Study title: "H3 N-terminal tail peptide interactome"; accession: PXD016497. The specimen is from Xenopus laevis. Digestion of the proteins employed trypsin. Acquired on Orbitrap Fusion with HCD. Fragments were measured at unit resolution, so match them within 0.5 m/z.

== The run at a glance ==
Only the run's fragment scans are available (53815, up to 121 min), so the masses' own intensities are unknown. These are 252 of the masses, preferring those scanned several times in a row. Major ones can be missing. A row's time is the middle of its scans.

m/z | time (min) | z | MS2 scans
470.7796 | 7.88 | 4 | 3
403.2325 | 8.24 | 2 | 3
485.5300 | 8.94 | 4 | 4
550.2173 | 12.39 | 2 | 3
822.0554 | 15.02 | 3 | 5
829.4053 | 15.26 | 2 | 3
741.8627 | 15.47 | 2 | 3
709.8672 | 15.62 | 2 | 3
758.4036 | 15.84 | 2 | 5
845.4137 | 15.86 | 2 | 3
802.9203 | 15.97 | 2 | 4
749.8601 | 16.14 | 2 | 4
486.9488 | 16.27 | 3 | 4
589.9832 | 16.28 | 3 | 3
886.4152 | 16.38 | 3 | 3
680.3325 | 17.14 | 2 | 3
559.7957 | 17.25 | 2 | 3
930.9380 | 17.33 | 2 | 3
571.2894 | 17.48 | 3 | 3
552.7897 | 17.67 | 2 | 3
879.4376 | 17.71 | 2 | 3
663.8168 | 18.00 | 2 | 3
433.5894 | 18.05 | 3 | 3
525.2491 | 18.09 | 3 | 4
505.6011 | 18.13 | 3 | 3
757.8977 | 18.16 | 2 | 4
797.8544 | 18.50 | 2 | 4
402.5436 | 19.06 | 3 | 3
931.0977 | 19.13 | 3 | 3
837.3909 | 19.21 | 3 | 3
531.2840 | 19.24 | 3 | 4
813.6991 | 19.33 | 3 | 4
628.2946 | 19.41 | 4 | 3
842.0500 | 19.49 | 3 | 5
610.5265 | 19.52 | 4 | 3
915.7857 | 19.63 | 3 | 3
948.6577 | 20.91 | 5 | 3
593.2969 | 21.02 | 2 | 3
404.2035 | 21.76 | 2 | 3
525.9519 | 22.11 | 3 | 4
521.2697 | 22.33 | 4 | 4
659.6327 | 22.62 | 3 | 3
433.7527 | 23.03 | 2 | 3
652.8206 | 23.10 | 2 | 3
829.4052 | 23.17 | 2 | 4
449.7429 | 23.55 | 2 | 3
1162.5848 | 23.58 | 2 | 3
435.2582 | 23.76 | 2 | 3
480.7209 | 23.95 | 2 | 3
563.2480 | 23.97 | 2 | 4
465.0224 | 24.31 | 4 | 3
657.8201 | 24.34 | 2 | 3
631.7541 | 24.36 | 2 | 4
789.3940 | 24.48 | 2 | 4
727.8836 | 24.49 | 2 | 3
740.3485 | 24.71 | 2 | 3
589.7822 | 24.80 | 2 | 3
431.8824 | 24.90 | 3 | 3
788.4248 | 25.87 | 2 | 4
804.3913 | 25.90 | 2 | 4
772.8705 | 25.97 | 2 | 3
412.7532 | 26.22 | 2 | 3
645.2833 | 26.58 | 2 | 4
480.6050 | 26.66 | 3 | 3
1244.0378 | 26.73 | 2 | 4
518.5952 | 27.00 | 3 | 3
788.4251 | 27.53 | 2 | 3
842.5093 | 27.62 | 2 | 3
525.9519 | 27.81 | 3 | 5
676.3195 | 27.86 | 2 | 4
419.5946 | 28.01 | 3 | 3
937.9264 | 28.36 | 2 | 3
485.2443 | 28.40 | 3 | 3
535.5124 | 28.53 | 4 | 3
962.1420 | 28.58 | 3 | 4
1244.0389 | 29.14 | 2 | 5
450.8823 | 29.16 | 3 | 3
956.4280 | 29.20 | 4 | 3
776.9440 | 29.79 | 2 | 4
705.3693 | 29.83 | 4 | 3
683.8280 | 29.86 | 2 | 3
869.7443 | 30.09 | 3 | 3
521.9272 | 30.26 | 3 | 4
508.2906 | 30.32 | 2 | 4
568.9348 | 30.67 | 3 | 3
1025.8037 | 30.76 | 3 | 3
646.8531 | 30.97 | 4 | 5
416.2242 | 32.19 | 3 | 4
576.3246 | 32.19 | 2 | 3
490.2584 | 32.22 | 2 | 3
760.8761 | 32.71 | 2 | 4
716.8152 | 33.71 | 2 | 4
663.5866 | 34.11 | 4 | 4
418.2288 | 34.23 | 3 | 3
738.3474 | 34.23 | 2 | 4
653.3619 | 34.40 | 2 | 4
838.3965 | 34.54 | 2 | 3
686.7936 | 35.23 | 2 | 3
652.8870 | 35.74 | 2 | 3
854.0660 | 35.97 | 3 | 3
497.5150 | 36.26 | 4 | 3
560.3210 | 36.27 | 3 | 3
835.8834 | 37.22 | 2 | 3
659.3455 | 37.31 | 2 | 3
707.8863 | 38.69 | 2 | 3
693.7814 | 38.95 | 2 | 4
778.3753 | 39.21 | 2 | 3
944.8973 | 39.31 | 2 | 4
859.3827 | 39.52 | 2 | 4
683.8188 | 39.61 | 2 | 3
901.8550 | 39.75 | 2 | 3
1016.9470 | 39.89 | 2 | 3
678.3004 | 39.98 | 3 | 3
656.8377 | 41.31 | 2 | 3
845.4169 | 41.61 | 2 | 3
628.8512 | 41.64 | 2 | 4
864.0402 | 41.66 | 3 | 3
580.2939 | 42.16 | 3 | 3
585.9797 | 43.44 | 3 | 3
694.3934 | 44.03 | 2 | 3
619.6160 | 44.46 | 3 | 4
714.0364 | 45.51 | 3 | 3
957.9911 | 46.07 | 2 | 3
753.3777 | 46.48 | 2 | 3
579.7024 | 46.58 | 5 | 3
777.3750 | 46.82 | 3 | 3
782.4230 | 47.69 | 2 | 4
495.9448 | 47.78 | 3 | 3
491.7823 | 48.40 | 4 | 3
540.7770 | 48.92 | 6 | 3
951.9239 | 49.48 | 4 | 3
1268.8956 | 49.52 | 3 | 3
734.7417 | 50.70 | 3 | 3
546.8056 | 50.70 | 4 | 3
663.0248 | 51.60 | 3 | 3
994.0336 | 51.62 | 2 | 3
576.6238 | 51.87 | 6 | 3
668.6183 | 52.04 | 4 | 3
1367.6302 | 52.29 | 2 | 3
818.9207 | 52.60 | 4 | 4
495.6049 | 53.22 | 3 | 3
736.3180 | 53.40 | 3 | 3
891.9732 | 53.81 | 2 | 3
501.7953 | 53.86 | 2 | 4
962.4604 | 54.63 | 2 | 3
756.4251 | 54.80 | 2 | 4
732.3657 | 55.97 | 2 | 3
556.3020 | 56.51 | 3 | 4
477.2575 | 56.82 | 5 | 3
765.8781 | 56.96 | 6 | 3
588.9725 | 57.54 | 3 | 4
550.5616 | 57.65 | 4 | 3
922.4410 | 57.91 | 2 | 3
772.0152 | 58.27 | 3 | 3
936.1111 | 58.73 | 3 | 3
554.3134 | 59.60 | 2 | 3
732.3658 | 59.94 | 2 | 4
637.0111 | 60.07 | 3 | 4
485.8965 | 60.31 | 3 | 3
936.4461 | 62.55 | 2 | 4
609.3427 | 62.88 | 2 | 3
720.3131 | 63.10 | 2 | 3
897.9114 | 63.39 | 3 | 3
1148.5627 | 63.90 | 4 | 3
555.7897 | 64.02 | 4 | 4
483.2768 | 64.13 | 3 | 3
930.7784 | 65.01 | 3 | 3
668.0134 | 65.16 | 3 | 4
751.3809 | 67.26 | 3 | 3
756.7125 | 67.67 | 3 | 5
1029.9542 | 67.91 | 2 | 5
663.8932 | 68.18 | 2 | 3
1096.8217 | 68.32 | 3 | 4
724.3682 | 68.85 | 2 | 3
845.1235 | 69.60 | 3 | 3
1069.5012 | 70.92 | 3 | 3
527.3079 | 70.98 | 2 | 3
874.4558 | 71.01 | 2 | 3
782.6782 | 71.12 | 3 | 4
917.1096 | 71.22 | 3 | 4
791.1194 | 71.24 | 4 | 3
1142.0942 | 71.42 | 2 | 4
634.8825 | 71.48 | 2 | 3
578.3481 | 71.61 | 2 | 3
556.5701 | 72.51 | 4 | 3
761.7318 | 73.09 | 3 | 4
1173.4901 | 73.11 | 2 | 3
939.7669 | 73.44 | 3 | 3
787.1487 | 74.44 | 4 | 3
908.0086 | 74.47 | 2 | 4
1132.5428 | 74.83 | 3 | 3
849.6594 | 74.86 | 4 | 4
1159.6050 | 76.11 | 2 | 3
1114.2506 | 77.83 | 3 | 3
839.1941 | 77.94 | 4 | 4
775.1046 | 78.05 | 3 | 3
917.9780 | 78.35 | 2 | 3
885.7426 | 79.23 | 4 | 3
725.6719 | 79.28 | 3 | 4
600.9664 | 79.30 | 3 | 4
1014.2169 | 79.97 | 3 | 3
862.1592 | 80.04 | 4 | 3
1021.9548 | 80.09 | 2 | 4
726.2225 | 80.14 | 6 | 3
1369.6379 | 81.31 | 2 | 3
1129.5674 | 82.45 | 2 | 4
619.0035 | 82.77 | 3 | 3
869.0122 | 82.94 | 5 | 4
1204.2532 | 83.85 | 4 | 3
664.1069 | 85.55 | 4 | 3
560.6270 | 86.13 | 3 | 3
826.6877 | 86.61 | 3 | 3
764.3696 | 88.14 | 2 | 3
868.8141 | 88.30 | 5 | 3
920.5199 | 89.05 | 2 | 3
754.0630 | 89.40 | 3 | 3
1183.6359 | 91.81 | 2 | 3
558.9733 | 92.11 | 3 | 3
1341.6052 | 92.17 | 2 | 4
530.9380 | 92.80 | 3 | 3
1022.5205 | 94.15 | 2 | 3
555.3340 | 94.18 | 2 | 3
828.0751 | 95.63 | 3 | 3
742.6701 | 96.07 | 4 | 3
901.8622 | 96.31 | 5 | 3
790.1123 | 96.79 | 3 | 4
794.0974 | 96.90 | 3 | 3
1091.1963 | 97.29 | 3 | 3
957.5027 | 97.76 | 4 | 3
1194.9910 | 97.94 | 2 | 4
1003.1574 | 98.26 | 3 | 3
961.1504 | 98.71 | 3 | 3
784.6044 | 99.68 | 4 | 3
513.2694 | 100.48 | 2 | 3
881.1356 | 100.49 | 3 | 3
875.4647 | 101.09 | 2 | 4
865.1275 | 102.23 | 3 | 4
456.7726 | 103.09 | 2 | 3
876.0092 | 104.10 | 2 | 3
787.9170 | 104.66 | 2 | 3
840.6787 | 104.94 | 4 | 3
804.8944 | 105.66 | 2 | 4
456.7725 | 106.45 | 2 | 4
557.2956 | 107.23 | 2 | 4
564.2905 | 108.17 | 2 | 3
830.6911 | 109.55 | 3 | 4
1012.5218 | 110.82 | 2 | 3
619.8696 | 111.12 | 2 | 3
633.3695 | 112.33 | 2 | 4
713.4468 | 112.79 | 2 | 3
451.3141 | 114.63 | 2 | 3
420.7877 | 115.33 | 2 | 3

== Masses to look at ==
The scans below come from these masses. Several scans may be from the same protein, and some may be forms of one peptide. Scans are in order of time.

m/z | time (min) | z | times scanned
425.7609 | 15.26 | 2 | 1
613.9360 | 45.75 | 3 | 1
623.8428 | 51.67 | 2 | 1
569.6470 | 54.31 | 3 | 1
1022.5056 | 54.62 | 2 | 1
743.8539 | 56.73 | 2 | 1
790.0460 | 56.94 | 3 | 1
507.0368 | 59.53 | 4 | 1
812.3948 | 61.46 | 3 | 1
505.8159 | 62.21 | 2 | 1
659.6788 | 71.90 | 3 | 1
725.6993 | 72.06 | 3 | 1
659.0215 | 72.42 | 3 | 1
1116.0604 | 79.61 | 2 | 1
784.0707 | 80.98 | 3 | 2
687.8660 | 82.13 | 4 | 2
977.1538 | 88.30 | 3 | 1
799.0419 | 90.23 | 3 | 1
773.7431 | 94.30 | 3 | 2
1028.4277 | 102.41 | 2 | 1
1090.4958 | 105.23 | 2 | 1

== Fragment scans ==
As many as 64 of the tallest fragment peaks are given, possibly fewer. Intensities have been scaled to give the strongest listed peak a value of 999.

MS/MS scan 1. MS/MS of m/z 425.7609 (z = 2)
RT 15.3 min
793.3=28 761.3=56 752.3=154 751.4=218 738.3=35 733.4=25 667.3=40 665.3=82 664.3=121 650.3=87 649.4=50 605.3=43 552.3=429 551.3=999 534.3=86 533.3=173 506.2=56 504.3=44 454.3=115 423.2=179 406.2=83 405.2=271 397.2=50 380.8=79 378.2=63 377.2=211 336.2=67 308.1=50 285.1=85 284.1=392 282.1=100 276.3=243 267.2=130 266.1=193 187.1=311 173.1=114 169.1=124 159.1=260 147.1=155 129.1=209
Proposed peptide: VSLPGLHK (99%)
From: Large ribosomal subunit protein uL13 (rpl13a.L, Q7ZY48)
Identified fragments:
| m/z | ion |
|---|---|
| 551.3 | y5 |
| 552.3 | y5 iso1 |
| 284.1 | y2 |
| 187.1 | b2 |
| 159.1 | a2 |
| 276.3 | y5++ |
| 751.4 | y7 |
| 129.1 | y1-H2O |
| 266.1 | y2-H2O |
| 533.3 | y5-H2O |
| 147.1 | y1 |
| 169.1 | b2-H2O |
| 664.3 | y6 |
| 454.3 | y4 or b5 |
| 282.1 | b3-H2O |
| 733.4 | y7-H2O |

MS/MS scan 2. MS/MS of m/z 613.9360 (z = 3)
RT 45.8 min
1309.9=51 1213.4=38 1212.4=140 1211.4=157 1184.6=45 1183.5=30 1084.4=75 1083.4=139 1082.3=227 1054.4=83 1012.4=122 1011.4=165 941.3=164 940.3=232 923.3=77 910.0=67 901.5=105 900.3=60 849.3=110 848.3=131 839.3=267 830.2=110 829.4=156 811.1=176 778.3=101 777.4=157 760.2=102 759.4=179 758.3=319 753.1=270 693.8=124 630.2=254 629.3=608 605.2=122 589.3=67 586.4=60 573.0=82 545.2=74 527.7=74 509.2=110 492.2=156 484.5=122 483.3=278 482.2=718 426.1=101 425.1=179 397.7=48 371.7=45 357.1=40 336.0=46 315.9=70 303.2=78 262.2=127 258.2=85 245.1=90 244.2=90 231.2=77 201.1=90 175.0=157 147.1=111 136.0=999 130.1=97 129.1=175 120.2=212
Proposed peptide: YGDFRADDAAEFGYSR (99%)
From: Staphylococcal nuclease domain-containing protein (snd1.L, A0A8J0ULR2)
Identified fragments:
| m/z | ion |
|---|---|
| 136.0 | imm Y |
| 482.2 | y4 |
| 629.3 | y5 |
| 758.3 | y6 |
| 483.3 | y4 iso1 |
| 753.1 | y13++ |
| 839.3 | y15++ |
| 630.2 | y5 iso1 |
| 940.3 | b8 |
| 1082.3 | b10 |
| 425.1 | y3 |
| 759.4 | y6 iso1 |
| 1011.4 | b9 |
| 941.3 | b8 iso1 |
| 175.0 | y1 |
| 1211.4 | b11 |
| 829.4 | y7 |
| 1212.4 | b11 iso1 |
| 1083.4 | b10 iso1 |
| 262.2 | y2 |
| 1012.4 | b9 iso1 |
| 244.2 | y2-H2O |
| 923.3 | b8-NH3 |
| 900.3 | y8 |
| 336.0 | b3 |

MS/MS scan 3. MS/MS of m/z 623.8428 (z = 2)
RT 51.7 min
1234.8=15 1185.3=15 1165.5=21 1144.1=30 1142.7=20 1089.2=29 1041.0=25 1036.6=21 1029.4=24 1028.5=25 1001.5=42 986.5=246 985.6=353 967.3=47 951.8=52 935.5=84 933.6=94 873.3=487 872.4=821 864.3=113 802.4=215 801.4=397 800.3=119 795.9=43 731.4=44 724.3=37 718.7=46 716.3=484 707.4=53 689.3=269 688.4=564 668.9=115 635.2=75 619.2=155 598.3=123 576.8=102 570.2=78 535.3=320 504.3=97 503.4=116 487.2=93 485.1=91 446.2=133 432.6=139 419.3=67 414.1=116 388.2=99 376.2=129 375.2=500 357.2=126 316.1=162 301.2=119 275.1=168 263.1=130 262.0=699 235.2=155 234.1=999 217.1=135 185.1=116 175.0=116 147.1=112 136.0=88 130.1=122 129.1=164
Proposed peptide: NFIALGQDIQK (99%)
From: Uncharacterized protein LOC100653491 (caprin1.L, B7ZQZ7)
Identified fragments:
| m/z | ion |
|---|---|
| 234.1 | a2 |
| 872.4 | y8 |
| 262.0 | b2 |
| 688.4 | y6 |
| 375.2 | b3 |
| 873.3 | y8 iso1 |
| 801.4 | y7 |
| 985.6 | y9 |
| 689.3 | y6 iso1 |
| 986.5 | y9 iso1 |
| 802.4 | y7 iso1 |
| 275.1 | y2 |
| 129.1 | y1-H2O |
| 316.1 | y5++ |
| 446.2 | b4 |
| 376.2 | b3 iso1 |
| 357.2 | b3-H2O |
| 598.3 | b6-H2O |
| 503.4 | y4 |
| 147.1 | y1 |
| 388.2 | y3 |

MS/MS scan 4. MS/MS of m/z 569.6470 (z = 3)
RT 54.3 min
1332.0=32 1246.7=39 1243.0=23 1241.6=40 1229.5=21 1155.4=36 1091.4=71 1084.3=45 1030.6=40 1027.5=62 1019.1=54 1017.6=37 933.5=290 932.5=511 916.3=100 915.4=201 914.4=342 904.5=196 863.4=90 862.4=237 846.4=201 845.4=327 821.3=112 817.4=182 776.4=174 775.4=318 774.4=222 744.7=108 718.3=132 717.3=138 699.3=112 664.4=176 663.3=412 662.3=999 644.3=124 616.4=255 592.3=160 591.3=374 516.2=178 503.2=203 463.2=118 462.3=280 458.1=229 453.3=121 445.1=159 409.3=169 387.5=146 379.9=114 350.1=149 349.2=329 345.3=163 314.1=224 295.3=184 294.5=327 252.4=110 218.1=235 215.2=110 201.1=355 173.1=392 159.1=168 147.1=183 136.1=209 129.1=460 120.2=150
Proposed peptide: FQRAITGASLAEIMAK (99%)
From: Large ribosomal subunit protein eL24 (rpl24.S, A0A1L8H8B8)
Identified fragments:
| m/z | ion |
|---|---|
| 662.3 | y6 |
| 932.5 | b9 |
| 129.1 | y1-H2O |
| 663.3 | y6 iso1 |
| 591.3 | y5 |
| 201.1 | y2-NH3 |
| 349.2 | y3 |
| 845.4 | b8 |
| 775.4 | y7 |
| 462.3 | y4 |
| 616.4 | b5 |
| 862.4 | y8 |
| 218.1 | y2 |
| 774.4 | b7 |
| 503.2 | b4 |
| 846.4 | b8 iso1 |
| 147.1 | y1 |
| 776.4 | y7 iso1 |
| 592.3 | y5 iso1 |
| 717.3 | b6 |
| 644.3 | y6-H2O |
| 463.2 | y4 iso1 |
| 699.3 | b6-H2O |
| 252.4 | b4++ |
| 863.4 | y8 iso1 |
| 1027.5 | b10-H2O |
| 1017.6 | a10 |

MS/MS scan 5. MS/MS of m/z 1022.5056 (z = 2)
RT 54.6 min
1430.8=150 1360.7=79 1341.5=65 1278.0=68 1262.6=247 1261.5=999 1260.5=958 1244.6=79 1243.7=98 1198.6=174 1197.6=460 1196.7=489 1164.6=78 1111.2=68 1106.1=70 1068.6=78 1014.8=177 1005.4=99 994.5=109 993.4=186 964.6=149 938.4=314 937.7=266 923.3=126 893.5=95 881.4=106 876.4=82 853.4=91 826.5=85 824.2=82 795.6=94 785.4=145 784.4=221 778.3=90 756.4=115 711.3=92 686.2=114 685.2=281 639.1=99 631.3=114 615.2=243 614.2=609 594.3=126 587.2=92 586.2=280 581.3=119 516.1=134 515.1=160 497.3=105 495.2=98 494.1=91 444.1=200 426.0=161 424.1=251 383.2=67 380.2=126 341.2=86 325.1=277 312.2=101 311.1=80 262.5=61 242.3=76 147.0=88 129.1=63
Proposed peptide: AVPGSSDAVPGIGNIQSEAM(ox)K (99%)
From: Uncharacterized protein LOC100653491 (caprin1.L, B7ZQZ7)
Identified fragments:
| m/z | ion |
|---|---|
| 1260.5 | y12 |
| 614.2 | b7 |
| 938.4 | b11 |
| 685.2 | b8 |
| 586.2 | a7 |
| 325.1 | b4 |
| 937.7 | y19++ |
| 615.2 | b7 iso1 |
| 784.4 | b9 |
| 993.4 | y9 |
| 1430.8 | y14 |
| 785.4 | b9 iso1 |
| 581.3 | y5 |
| 756.4 | a9 |
| 631.3 | y12++ |
| 686.2 | b8 iso1 |
| 994.5 | y9 iso1 |
| 881.4 | b10 |
| 494.1 | y4 |
| 853.4 | a10 |
| 147.0 | y1 |
| 1341.5 | y13-H2O |
| 129.1 | y1-H2O |

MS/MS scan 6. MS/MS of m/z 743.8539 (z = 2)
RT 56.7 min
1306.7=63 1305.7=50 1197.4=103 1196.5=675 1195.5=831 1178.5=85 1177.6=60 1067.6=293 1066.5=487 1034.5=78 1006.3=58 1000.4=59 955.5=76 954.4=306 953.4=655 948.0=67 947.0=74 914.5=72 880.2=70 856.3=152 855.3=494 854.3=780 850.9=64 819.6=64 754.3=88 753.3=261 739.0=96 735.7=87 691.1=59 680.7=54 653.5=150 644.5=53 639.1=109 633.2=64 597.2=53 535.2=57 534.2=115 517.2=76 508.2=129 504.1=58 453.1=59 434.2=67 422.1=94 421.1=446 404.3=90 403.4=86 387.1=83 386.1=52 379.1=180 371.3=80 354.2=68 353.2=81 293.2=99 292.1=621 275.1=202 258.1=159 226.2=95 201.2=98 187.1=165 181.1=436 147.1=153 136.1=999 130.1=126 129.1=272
Proposed peptide: YQELVTNMEFGR (99%)
From: Uncharacterized protein LOC100653491 (caprin1.L, B7ZQZ7)
Identified fragments:
| m/z | ion |
|---|---|
| 1195.5 | y10 |
| 854.3 | y7 |
| 1196.5 | y10 iso1 |
| 953.4 | y8 |
| 292.1 | b2 |
| 855.3 | y7 iso1 |
| 1066.5 | y9 |
| 421.1 | b3 |
| 954.4 | y8 iso1 |
| 1067.6 | y9 iso1 |
| 753.3 | y6 |
| 275.1 | b2-NH3 |
| 379.1 | y3 |
| 508.2 | y4 |
| 534.2 | b4 |
| 639.1 | y5 |
| 422.1 | b3 iso1 |
| 754.3 | y6 iso1 |
| 1178.5 | y10-NH3 |
| 517.2 | b4-NH3 |
| 633.2 | b5 |
| 1306.7 | y11-NH3 |
| 1177.6 | y10-H2O |

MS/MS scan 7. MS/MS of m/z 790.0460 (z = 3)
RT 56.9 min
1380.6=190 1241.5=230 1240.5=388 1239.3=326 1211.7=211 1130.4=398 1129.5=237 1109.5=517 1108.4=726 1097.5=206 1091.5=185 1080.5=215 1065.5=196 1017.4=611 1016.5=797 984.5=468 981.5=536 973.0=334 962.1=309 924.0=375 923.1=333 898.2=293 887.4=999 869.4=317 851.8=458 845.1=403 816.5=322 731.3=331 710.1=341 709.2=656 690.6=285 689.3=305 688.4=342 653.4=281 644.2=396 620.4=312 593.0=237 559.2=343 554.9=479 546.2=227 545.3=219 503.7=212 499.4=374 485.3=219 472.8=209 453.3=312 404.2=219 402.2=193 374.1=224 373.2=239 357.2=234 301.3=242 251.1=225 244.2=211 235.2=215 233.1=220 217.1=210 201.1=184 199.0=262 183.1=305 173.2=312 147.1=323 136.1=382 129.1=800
Proposed peptide: EFRFEPSSQMIEAQEGQNLK (99%)
From: a variant or close relative of NODAL modulator 3 L homeolog isoform X1 (nomo3.L, A0A1L8EXK5)
Identified fragments:
| m/z | ion |
|---|---|
| 887.4 | y8 |
| 129.1 | y1-H2O |
| 1016.5 | y9 |
| 1108.4 | b9 |
| 709.2 | b5 |
| 1017.4 | y9 iso1 |
| 1109.5 | b9 iso1 |
| 554.9 | b9++ |
| 559.2 | y5 |
| 688.4 | y6 |
| 710.1 | b5 iso1 |
| 147.1 | y1 |
| 816.5 | y7 |
| 620.4 | b10++ |
| 1129.5 | y10 |
| 357.2 | y3-NH3 |
| 404.2 | b6++ |
| 1080.5 | a9 |
| 217.1 | b3++ |
| 1091.5 | b9-NH3 |

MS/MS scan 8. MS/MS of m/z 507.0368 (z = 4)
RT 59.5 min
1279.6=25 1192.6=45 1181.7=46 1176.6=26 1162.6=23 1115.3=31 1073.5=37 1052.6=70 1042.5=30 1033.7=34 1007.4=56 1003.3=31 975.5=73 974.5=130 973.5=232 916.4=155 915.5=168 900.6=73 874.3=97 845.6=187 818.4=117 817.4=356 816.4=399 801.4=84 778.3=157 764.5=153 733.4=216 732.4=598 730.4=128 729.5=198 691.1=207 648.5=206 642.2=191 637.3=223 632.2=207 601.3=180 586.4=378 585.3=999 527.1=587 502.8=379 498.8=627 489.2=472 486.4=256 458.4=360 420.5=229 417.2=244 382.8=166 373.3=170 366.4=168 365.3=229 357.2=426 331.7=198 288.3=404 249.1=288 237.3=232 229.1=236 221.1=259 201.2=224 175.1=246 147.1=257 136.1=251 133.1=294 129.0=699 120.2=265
Proposed peptide: RSILDFLQHVSPSKEIR (99%)
From: Thimet oligopeptidase (thop1.S, A0A8J0U0W1)
Identified fragments:
| m/z | ion |
|---|---|
| 585.3 | b5 |
| 129.0 | a1 |
| 732.4 | b6 |
| 527.1 | y9++ |
| 357.2 | b3 |
| 288.3 | y2 |
| 816.4 | y7 |
| 502.8 | p-H2O++++ |
| 586.4 | b5 iso1 |
| 458.4 | y8++ |
| 175.1 | y1 |
| 417.2 | y3 |
| 973.5 | b8 |
| 733.4 | b6 iso1 |
| 632.2 | y5 |
| 729.5 | y6 |
| 915.5 | y8 |
| 778.3 | y13++ |
| 974.5 | b8 iso1 |
| 1052.6 | y9 |
| 1192.6 | b10-NH3 |
| 1279.6 | b11-NH3 |
| 1162.6 | y10-H2O |

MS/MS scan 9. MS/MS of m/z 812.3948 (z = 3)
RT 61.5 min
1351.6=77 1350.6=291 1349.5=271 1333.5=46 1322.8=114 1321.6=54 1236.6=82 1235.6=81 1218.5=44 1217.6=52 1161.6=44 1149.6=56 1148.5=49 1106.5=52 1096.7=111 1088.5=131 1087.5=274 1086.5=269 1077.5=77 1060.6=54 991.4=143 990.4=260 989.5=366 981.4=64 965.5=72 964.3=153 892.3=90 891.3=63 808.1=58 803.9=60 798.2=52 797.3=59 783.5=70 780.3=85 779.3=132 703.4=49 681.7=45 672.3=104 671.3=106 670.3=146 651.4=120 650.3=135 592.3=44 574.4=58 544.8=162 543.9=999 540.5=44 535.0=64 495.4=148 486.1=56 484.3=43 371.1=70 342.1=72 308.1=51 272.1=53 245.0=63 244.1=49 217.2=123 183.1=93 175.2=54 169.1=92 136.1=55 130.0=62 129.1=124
Proposed peptide: LMESMRSEIASNPPLEGSFSPR (99%)
From: Staphylococcal nuclease domain-containing protein (snd1.L, A0A8J0ULR2)
Identified fragments:
| m/z | ion |
|---|---|
| 543.9 | y10++ |
| 989.5 | y9 |
| 1087.5 | y20-NH3++ or y20-H2O++ |
| 1349.5 | b12 |
| 1086.5 | y10 |
| 990.4 | y9 iso1 |
| 964.3 | b8 |
| 495.4 | y9++ |
| 650.3 | y6 |
| 779.3 | y7 |
| 892.3 | y8 |
| 780.3 | y7 iso1 |
| 1235.6 | b11 |
| 1077.5 | b9 |
| 342.1 | y3-NH3 |
| 245.0 | b2 |
| 175.2 | y1 |
| 272.1 | y2 |
| 1217.6 | b11-H2O |
| 1148.5 | b10 |
| 1161.6 | y21++ |

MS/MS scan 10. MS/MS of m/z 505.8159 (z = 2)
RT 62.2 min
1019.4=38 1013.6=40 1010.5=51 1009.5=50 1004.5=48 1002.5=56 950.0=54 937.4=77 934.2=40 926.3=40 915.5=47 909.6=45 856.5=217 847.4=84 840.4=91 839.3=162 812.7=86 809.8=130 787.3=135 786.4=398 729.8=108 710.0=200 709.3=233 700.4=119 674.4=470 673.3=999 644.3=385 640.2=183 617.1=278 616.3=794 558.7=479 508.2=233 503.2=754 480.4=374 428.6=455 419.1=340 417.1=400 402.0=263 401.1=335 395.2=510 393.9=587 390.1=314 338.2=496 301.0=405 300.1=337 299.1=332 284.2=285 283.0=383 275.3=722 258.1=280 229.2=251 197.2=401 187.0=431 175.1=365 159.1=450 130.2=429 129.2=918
Proposed peptide: (pyro)-QILGIIDKK (99%)
From: Uncharacterized protein LOC100653491 (caprin1.L, B7ZQZ7)
Identified fragments:
| m/z | ion |
|---|---|
| 673.3 | y6 |
| 616.3 | y5 |
| 503.2 | y4 |
| 275.3 | y2 |
| 393.9 | y7++ |
| 395.2 | b4 |
| 338.2 | b3 |
| 674.4 | y6 iso1 |
| 197.2 | a2 |
| 786.4 | y7 |
| 390.1 | y3 |
| 258.1 | y2-NH3 |
| 617.1 | y5 iso1 |
| 508.2 | b5 |
| 787.3 | y7 iso1 |
| 847.4 | b8-NH3 |

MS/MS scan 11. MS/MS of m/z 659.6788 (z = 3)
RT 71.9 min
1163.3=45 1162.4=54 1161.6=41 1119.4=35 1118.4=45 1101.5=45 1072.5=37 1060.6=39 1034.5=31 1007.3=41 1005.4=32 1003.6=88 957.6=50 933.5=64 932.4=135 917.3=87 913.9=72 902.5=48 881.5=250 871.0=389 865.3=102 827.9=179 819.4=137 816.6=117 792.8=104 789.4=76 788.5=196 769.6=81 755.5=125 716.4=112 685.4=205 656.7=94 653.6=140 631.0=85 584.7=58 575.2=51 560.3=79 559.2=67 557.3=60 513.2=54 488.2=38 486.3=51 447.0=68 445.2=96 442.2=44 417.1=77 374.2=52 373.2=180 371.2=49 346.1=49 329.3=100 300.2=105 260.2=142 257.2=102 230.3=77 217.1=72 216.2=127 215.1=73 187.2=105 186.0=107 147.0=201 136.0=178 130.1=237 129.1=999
Proposed peptide: SKENDELTKICDDLILK (99%)
From: a variant or close relative of Transforming acidic coiled-coil-containing protein 3 (tacc3, Q9PTG8)
Identified fragments:
| m/z | ion |
|---|---|
| 129.1 | y1-H2O |
| 881.5 | y15++ |
| 147.0 | y1 |
| 373.2 | y3 |
| 260.2 | y2 |
| 819.4 | y7 |
| 932.4 | y8 |
| 216.2 | b2 |
| 816.6 | b7 or y14++ |
| 716.4 | y6 |
| 917.3 | b8 |
| 631.0 | y16+++ or b11++ |
| 230.3 | b4++ |
| 933.5 | y8 iso1 |
| 374.2 | y3 iso1 |
| 486.3 | y4 |
| 442.2 | b4-NH3 |
| 1161.6 | y10 |
| 1060.6 | y9 |

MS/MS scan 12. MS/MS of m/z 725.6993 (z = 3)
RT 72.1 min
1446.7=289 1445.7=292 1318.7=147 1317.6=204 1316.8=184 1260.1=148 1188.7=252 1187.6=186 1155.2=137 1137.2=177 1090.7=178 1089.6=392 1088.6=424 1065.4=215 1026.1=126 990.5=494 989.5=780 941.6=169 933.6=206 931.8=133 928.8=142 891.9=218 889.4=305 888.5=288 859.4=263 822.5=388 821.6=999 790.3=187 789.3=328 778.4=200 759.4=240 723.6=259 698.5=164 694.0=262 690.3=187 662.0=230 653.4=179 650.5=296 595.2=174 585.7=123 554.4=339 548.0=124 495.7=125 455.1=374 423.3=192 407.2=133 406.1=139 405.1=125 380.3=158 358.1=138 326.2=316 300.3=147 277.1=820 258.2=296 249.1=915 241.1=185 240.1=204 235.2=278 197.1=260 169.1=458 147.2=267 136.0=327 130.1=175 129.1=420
Proposed peptide: FEEQPVEEVVTVVEEKER (99%)
From: Staphylococcal nuclease domain-containing protein (snd1.L, A0A8J0ULR2)
Identified fragments:
| m/z | ion |
|---|---|
| 821.6 | y14++ |
| 249.1 | a2 |
| 277.1 | b2 |
| 989.5 | y8 |
| 990.5 | y8 iso1 |
| 1088.6 | y9 |
| 789.3 | y6 |
| 1445.7 | y12 |
| 1446.7 | y12 iso1 |
| 888.5 | y7 |
| 859.4 | b7 |
| 694.0 | b12++ |
| 723.6 | y12++ |
| 790.3 | y6 iso1 |
| 690.3 | y5 |
| 1187.6 | y10 |
| 1316.8 | y11 |
| 406.1 | b3 |
| 548.0 | y14+++ |

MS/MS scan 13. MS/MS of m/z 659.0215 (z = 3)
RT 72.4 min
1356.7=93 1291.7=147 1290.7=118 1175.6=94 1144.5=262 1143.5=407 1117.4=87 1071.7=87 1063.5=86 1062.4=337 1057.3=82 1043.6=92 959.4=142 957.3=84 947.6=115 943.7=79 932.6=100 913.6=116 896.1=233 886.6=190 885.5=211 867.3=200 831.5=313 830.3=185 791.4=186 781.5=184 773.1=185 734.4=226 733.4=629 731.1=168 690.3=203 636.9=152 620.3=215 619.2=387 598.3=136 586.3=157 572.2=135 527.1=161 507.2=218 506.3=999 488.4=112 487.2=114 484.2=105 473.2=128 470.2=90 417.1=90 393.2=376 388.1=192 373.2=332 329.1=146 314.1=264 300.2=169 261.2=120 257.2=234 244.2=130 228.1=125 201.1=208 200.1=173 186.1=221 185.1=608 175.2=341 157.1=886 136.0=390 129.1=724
Proposed peptide: AIEVGSKDIDDVNIIAFR (99%)
From: NODAL modulator 3 L homeolog isoform X1 (nomo3.L, A0A1L8EXK5)
Identified fragments:
| m/z | ion |
|---|---|
| 506.3 | y4 |
| 157.1 | a2 or y1-H2O |
| 733.4 | y6 |
| 185.1 | b2 |
| 1143.5 | b11 |
| 619.2 | y5 |
| 393.2 | y3 |
| 175.2 | y1 |
| 1062.4 | y9 |
| 831.5 | y15++ |
| 314.1 | b3 |
| 1144.5 | b11 iso1 |
| 896.1 | y16++ |
| 734.4 | y6 iso1 |
| 507.2 | y4 iso1 |
| 636.9 | y11-H2O++ |
| 572.2 | b11++ |
| 1290.7 | y11 |
| 913.6 | b9 |
| 947.6 | y8 |
| 1175.6 | y10 |
| 1356.7 | b13 |
| 470.2 | b5 |
| 1063.5 | y9 iso1 |
| 943.7 | y17-H2O++ |

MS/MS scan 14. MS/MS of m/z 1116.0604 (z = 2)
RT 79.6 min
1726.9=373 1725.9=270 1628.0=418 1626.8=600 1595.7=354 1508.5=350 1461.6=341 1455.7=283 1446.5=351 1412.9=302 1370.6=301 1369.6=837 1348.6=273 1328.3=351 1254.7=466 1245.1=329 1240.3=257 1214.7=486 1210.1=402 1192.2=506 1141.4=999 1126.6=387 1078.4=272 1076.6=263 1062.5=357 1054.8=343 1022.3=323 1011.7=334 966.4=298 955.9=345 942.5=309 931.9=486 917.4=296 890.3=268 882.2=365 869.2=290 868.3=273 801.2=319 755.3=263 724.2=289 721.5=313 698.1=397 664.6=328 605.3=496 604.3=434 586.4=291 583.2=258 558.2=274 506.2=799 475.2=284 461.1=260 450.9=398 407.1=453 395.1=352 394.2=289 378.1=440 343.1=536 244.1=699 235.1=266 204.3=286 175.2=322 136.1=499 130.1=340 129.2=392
Proposed peptide: VYDQVGSLDLSSVTYENTLK (99%)
From: Thimet oligopeptidase (thop1.S, A0A8J0U0W1)
Identified fragments:
| m/z | ion |
|---|---|
| 1141.4 | y10 |
| 1369.6 | y12 |
| 506.2 | b4 |
| 1626.8 | y15 |
| 136.1 | imm Y |
| 605.3 | b5 |
| 1254.7 | y11 |
| 378.1 | b3 |
| 604.3 | y5 |
| 129.2 | y1-H2O |
| 1370.6 | y12 iso1 |
| 586.4 | y5-H2O |
| 475.2 | y4 |
| 868.3 | y7 |
| 1725.9 | y16 |
| 235.1 | a2 |

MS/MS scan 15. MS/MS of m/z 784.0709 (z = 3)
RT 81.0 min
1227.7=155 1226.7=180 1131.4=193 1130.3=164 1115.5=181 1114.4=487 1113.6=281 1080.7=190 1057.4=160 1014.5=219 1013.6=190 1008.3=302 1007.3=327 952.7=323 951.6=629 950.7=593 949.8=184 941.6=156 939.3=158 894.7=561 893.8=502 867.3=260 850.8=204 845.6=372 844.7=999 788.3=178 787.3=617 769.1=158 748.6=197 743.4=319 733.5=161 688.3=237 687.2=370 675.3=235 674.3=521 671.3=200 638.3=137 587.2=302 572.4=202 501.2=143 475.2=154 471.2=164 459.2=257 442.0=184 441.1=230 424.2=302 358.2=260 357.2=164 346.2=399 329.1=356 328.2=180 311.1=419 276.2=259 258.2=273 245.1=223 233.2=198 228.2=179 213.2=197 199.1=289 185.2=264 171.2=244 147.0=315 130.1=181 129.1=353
Proposed peptide: IVVEFLQNNPDVSYEDLLNK isolated at M+1 (15%); KNVNNANQKLYNTWVEWTK (10%)
The fragments do not clearly separate these candidates.
From: DNA (cytosine-5)-methyltransferase (XELAEV_18021625mg, A0A974D9W2), if the peptide is right
Identified fragments, assuming the first:
| m/z | ion |
|---|---|
| 894.7 | y7 |
| 129.1 | y1-H2O |
| 147.0 | y1 |
| 185.2 | a2 |
| 441.1 | b4 |
| 213.2 | b2 |
| 1080.7 | y9 |

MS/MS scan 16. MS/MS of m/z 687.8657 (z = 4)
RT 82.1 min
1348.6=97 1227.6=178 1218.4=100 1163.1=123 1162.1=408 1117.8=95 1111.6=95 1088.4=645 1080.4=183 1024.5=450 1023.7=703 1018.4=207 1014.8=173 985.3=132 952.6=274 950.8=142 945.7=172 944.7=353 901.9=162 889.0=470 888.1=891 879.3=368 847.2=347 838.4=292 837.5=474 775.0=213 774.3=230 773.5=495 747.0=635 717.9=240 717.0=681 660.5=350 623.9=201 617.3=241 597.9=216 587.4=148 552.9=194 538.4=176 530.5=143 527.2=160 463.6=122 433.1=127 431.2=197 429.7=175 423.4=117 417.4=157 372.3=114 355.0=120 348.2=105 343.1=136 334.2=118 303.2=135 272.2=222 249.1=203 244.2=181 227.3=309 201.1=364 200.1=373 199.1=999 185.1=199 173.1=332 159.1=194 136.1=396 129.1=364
Proposed peptide: IIAEFEGTITQILEDSQRQKETAK (99%)
From: Transforming acidic coiled-coil-containing protein 3 (tacc3, Q9PTG8)
Identified fragments:
| m/z | ion |
|---|---|
| 199.1 | a2 |
| 888.1 | y15++ |
| 1023.7 | y18++ |
| 717.0 | y12++ |
| 1088.4 | y19++ |
| 773.5 | y13++ |
| 837.5 | y14++ or b15++ |
| 879.3 | y23+++ |
| 129.1 | y1-H2O |
| 944.7 | y16++ |
| 660.5 | y11++ |
| 227.3 | b2 |
| 775.0 | y20+++ |
| 538.4 | y9++ or b10++ |

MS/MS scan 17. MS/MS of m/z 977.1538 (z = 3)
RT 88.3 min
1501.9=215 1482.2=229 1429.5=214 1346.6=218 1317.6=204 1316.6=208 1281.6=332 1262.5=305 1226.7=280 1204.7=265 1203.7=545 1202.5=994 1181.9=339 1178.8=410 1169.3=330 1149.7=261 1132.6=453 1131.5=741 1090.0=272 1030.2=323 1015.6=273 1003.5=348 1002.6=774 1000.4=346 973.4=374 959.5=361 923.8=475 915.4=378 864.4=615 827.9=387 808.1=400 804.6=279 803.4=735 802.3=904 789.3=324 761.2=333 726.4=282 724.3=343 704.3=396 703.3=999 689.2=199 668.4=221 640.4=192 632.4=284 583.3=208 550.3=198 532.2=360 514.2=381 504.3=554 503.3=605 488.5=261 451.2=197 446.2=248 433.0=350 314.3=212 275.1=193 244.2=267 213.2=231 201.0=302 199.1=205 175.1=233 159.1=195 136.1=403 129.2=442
Proposed peptide: EYGTVYLGKDTSGENIAESLVAEGLASR (99%)
From: Staphylococcal nuclease domain-containing protein (snd1.L, A0A8J0ULR2)
Identified fragments:
| m/z | ion |
|---|---|
| 703.3 | y7 |
| 1202.5 | y12 |
| 802.3 | y8 |
| 1002.6 | y10 |
| 1131.5 | y11 |
| 864.4 | b16++ |
| 503.3 | y5 |
| 1203.7 | y12 iso1 |
| 1132.6 | y11 iso1 |
| 136.1 | imm Y |
| 808.1 | b15++ or y16++ |
| 704.3 | y7 iso1 |
| 915.4 | y9 |
| 532.2 | b5-H2O |
| 1003.5 | y10 iso1 |
| 632.4 | y6 |
| 244.2 | y2-H2O |
| 1149.7 | b22++ |
| 446.2 | y4 |
| 175.1 | y1 |
| 550.3 | b5 |
| 451.2 | b4 |
| 275.1 | b2-H2O |

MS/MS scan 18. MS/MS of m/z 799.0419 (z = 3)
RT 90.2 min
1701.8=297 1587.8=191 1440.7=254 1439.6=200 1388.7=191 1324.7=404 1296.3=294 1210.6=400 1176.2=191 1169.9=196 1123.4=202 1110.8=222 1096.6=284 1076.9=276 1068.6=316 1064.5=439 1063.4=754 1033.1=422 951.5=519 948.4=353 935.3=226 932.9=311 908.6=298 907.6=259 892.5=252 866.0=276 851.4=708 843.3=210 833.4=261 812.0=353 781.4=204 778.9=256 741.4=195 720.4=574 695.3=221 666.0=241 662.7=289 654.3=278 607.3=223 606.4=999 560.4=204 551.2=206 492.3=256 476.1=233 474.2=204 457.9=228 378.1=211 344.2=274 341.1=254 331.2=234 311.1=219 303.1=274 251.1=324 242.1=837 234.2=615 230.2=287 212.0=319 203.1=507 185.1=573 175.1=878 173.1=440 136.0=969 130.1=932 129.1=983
Proposed peptide: TTGAYSIDFDNFDDINPFKSK (99%)
From: Transforming acidic coiled-coil-containing protein 3 (tacc3, Q9PTG8)
Identified fragments:
| m/z | ion |
|---|---|
| 606.4 | y5 |
| 129.1 | y1-H2O |
| 136.0 | imm Y |
| 175.1 | a2 |
| 242.1 | b3-H2O |
| 1063.4 | y9 |
| 851.4 | y14++ |
| 234.2 | y2 |
| 720.4 | y6 |
| 185.1 | b2-H2O |
| 951.5 | y16++ |
| 203.1 | b2 |
| 1064.5 | y9 iso1 |
| 1033.1 | y17++ |
| 1324.7 | y11 |
| 1210.6 | y10 |
| 948.4 | y8 |
| 1068.6 | y18++ |
| 1701.8 | y14 |
| 662.7 | y11++ |
| 654.3 | y11-NH3++ or y11-H2O++ |
| 344.2 | y3-H2O |
| 833.4 | y7 |
| 492.3 | y4-NH3 |
| 331.2 | b4 |
| 476.1 | b5-H2O |
| 607.3 | y5 iso1 |
| 781.4 | a8 |
| 1439.6 | y12 |

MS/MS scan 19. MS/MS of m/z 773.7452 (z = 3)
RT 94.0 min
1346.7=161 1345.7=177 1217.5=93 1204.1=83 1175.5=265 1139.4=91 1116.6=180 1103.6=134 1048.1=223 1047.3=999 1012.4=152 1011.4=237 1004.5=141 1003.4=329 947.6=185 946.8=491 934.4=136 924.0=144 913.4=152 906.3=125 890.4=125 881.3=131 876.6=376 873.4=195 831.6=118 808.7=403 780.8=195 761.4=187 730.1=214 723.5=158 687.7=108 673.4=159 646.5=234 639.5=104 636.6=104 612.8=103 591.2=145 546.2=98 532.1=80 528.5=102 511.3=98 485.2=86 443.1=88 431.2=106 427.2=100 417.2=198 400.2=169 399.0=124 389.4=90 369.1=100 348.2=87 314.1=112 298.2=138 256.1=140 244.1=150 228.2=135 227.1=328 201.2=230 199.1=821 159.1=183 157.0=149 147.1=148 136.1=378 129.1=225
Against scan 16, the neutral mass is about 429.22 Da lighter. The peaks in common include that scan's b2. Moved by the same mass, divided by the ion's charge: that scan's y15++ to 673.4 (y11++ here), y16++ to 730.1 (y12++ here), y18++ to 808.7 (y14++ here).
Proposed peptide: IIAEFEGTITQILEDSQRQK (99%)
From: Transforming acidic coiled-coil-containing protein 3 (tacc3, Q9PTG8)
Identified fragments:
| m/z | ion |
|---|---|
| 1047.3 | y18++ |
| 199.1 | a2 |
| 946.8 | y16++ |
| 808.7 | y14++ |
| 1003.4 | y8 |
| 227.1 | b2 |
| 1011.4 | y17++ |
| 646.5 | y5 |
| 129.1 | y1-H2O |
| 730.1 | y12++ |
| 780.8 | y13++ |
| 873.4 | y15++ or y7-NH3 |
| 761.4 | y6 |
| 1116.6 | y9 |
| 1345.7 | y11 |
| 1346.7 | y11 iso1 |
| 673.4 | y11++ |
| 147.1 | y1 |
| 1004.5 | y8 iso1 |
| 298.2 | b3 |
| 1103.6 | y19++ |
| 881.3 | b16++ |
| 890.4 | y7 |
| 431.2 | y3 |
| 427.2 | b4 |
| 546.2 | a5 |

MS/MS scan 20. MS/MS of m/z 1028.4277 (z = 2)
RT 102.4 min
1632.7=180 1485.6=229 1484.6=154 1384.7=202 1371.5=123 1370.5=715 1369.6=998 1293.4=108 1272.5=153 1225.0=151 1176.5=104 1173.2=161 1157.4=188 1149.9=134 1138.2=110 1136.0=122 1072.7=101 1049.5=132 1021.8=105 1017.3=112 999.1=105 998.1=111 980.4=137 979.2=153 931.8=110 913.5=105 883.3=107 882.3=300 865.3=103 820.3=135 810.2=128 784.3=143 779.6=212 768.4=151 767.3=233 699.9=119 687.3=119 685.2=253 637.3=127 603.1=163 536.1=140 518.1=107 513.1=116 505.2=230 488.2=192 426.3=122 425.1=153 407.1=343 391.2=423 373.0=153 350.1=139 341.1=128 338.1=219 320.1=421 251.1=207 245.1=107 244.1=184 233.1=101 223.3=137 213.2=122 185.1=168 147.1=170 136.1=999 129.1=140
Proposed peptide: SSYSFDPDQFDMMNPFK (98%)
From: Transforming acidic coiled-coil-containing protein 3 (tacc3, Q9PTG8)
Identified fragments:
| m/z | ion |
|---|---|
| 136.1 | imm Y |
| 1369.6 | y11 |
| 1370.5 | y11 iso1 |
| 391.2 | y3 |
| 320.1 | b3-H2O |
| 407.1 | b4-H2O |
| 882.3 | y7 |
| 685.2 | y11++ |
| 767.3 | y6 |
| 505.2 | y4 |
| 338.1 | b3 |
| 488.2 | y4-NH3 |
| 1157.4 | y9 |
| 147.1 | y1 or a2 |
| 1484.6 | y12 |
| 1272.5 | y10 |
| 425.1 | b4 |
| 784.3 | b7 |
| 129.1 | y1-H2O |
| 687.3 | b6 |
| 883.3 | y7 iso1 |
| 865.3 | y7-NH3 |

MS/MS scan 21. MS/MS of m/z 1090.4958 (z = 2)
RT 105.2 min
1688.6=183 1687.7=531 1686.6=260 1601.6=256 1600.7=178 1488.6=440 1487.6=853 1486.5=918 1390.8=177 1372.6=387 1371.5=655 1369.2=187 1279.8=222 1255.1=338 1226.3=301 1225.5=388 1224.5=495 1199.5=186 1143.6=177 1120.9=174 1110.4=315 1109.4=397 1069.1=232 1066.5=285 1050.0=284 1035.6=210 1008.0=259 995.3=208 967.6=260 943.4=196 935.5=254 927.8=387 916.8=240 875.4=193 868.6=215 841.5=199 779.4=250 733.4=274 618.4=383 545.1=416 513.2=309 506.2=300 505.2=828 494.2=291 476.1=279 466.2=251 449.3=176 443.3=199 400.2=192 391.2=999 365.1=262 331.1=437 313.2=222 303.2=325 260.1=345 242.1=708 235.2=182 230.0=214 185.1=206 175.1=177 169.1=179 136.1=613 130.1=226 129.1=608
Compared with scan 18, this peptide measures about 215.13 Da lighter. Shared peaks include scan 18's b4. Shifted by that mass: that scan's y5 to 391.2 (y3 here), y6 to 505.2 (y4 here), y7 to 618.4 (y5 here), y8 to 733.4 (y6 here), y10 to 995.3 (y8 here).
Proposed peptide: TTGAYSIDFDNFDDINPFK (99%)
From: Transforming acidic coiled-coil-containing protein 3 (tacc3, Q9PTG8)
Identified fragments:
| m/z | ion |
|---|---|
| 391.2 | y3 |
| 1486.5 | y12 |
| 1487.6 | y12 iso1 |
| 505.2 | y4 |
| 242.1 | b3-H2O |
| 1371.5 | y11 |
| 136.1 | imm Y |
| 129.1 | y1-H2O |
| 1224.5 | y10 |
| 331.1 | b4 |
| 1109.4 | y9 |
| 1225.5 | y10 iso1 |
| 1372.6 | y11 iso1 |
| 618.4 | y5 |
| 260.1 | b3 |
| 303.2 | a4 |
| 1110.4 | y9 iso1 |
| 506.2 | y4 iso1 |
| 494.2 | b5 |
| 476.1 | b5-H2O |
| 733.4 | y6 |
| 1686.6 | y14 |
| 466.2 | a5 |
| 313.2 | b4-H2O |
| 995.3 | y8 |
| 185.1 | b2-H2O |
| 175.1 | a2 |

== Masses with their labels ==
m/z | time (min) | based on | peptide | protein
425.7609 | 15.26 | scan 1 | VSLPGLHK | rpl13a.L
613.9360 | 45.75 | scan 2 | YGDFRADDAAEFGYSR | snd1.L
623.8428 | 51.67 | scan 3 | NFIALGQDIQK | caprin1.L
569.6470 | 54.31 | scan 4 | FQRAITGASLAEIMAK | rpl24.S
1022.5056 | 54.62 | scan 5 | AVPGSSDAVPGIGNIQSEAM(ox)K | caprin1.L
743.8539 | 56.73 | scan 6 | YQELVTNMEFGR | caprin1.L
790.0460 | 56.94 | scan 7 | EFRFEPSSQMIEAQEGQNLK | a variant or close relative of nomo3.L
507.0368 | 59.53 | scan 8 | RSILDFLQHVSPSKEIR | thop1.S
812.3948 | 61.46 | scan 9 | LMESMRSEIASNPPLEGSFSPR | snd1.L
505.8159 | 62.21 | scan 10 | (pyro)-QILGIIDKK | caprin1.L
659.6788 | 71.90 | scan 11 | SKENDELTKICDDLILK | a variant or close relative of tacc3
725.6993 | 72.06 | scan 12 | FEEQPVEEVVTVVEEKER | snd1.L
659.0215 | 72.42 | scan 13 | AIEVGSKDIDDVNIIAFR | nomo3.L
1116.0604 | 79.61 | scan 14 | VYDQVGSLDLSSVTYENTLK | thop1.S
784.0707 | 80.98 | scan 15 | IVVEFLQNNPDVSYEDLLNK isolated at M+1 (only a guess) | DNA (cytosine-5)-methyltransferase (A0A974D9W2), if the peptide is right
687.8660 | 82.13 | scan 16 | IIAEFEGTITQILEDSQRQKETAK | tacc3
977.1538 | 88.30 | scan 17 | EYGTVYLGKDTSGENIAESLVAEGLASR | snd1.L
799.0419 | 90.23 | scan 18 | TTGAYSIDFDNFDDINPFKSK | tacc3
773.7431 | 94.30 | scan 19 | IIAEFEGTITQILEDSQRQK | tacc3
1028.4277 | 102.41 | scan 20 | SSYSFDPDQFDMMNPFK | tacc3
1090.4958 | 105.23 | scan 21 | TTGAYSIDFDNFDDINPFK | tacc3

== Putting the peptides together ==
- Scans 2, 9, 12 and 17: 4 peptides of Staphylococcal nuclease domain-containing protein (snd1.L, A0A8J0ULR2). These scans cover residues 104-131, 658-675, 707-728 and 892-907 of its 907 residues.
- Scans 3, 5, 6 and 10: 4 peptides of Uncharacterized protein LOC100653491 (caprin1.L, B7ZQZ7). These scans cover residues 9-38, 73-84 and 89-99 of its 665 residues.
- Scans 7 and 13: 2 peptides of NODAL modulator 3 L homeolog isoform X1 (nomo3.L, A0A1L8EXK5) or of its close relatives.
- Scans 8 and 14: 2 peptides of Thimet oligopeptidase (thop1.S, A0A8J0U0W1). These scans cover residues 42-61 and 74-90 of its 683 residues.
- Scans 11, 16, 18, 19, 20 and 21: 6 peptides of Transforming acidic coiled-coil-containing protein 3 (tacc3, Q9PTG8) or of its close relatives.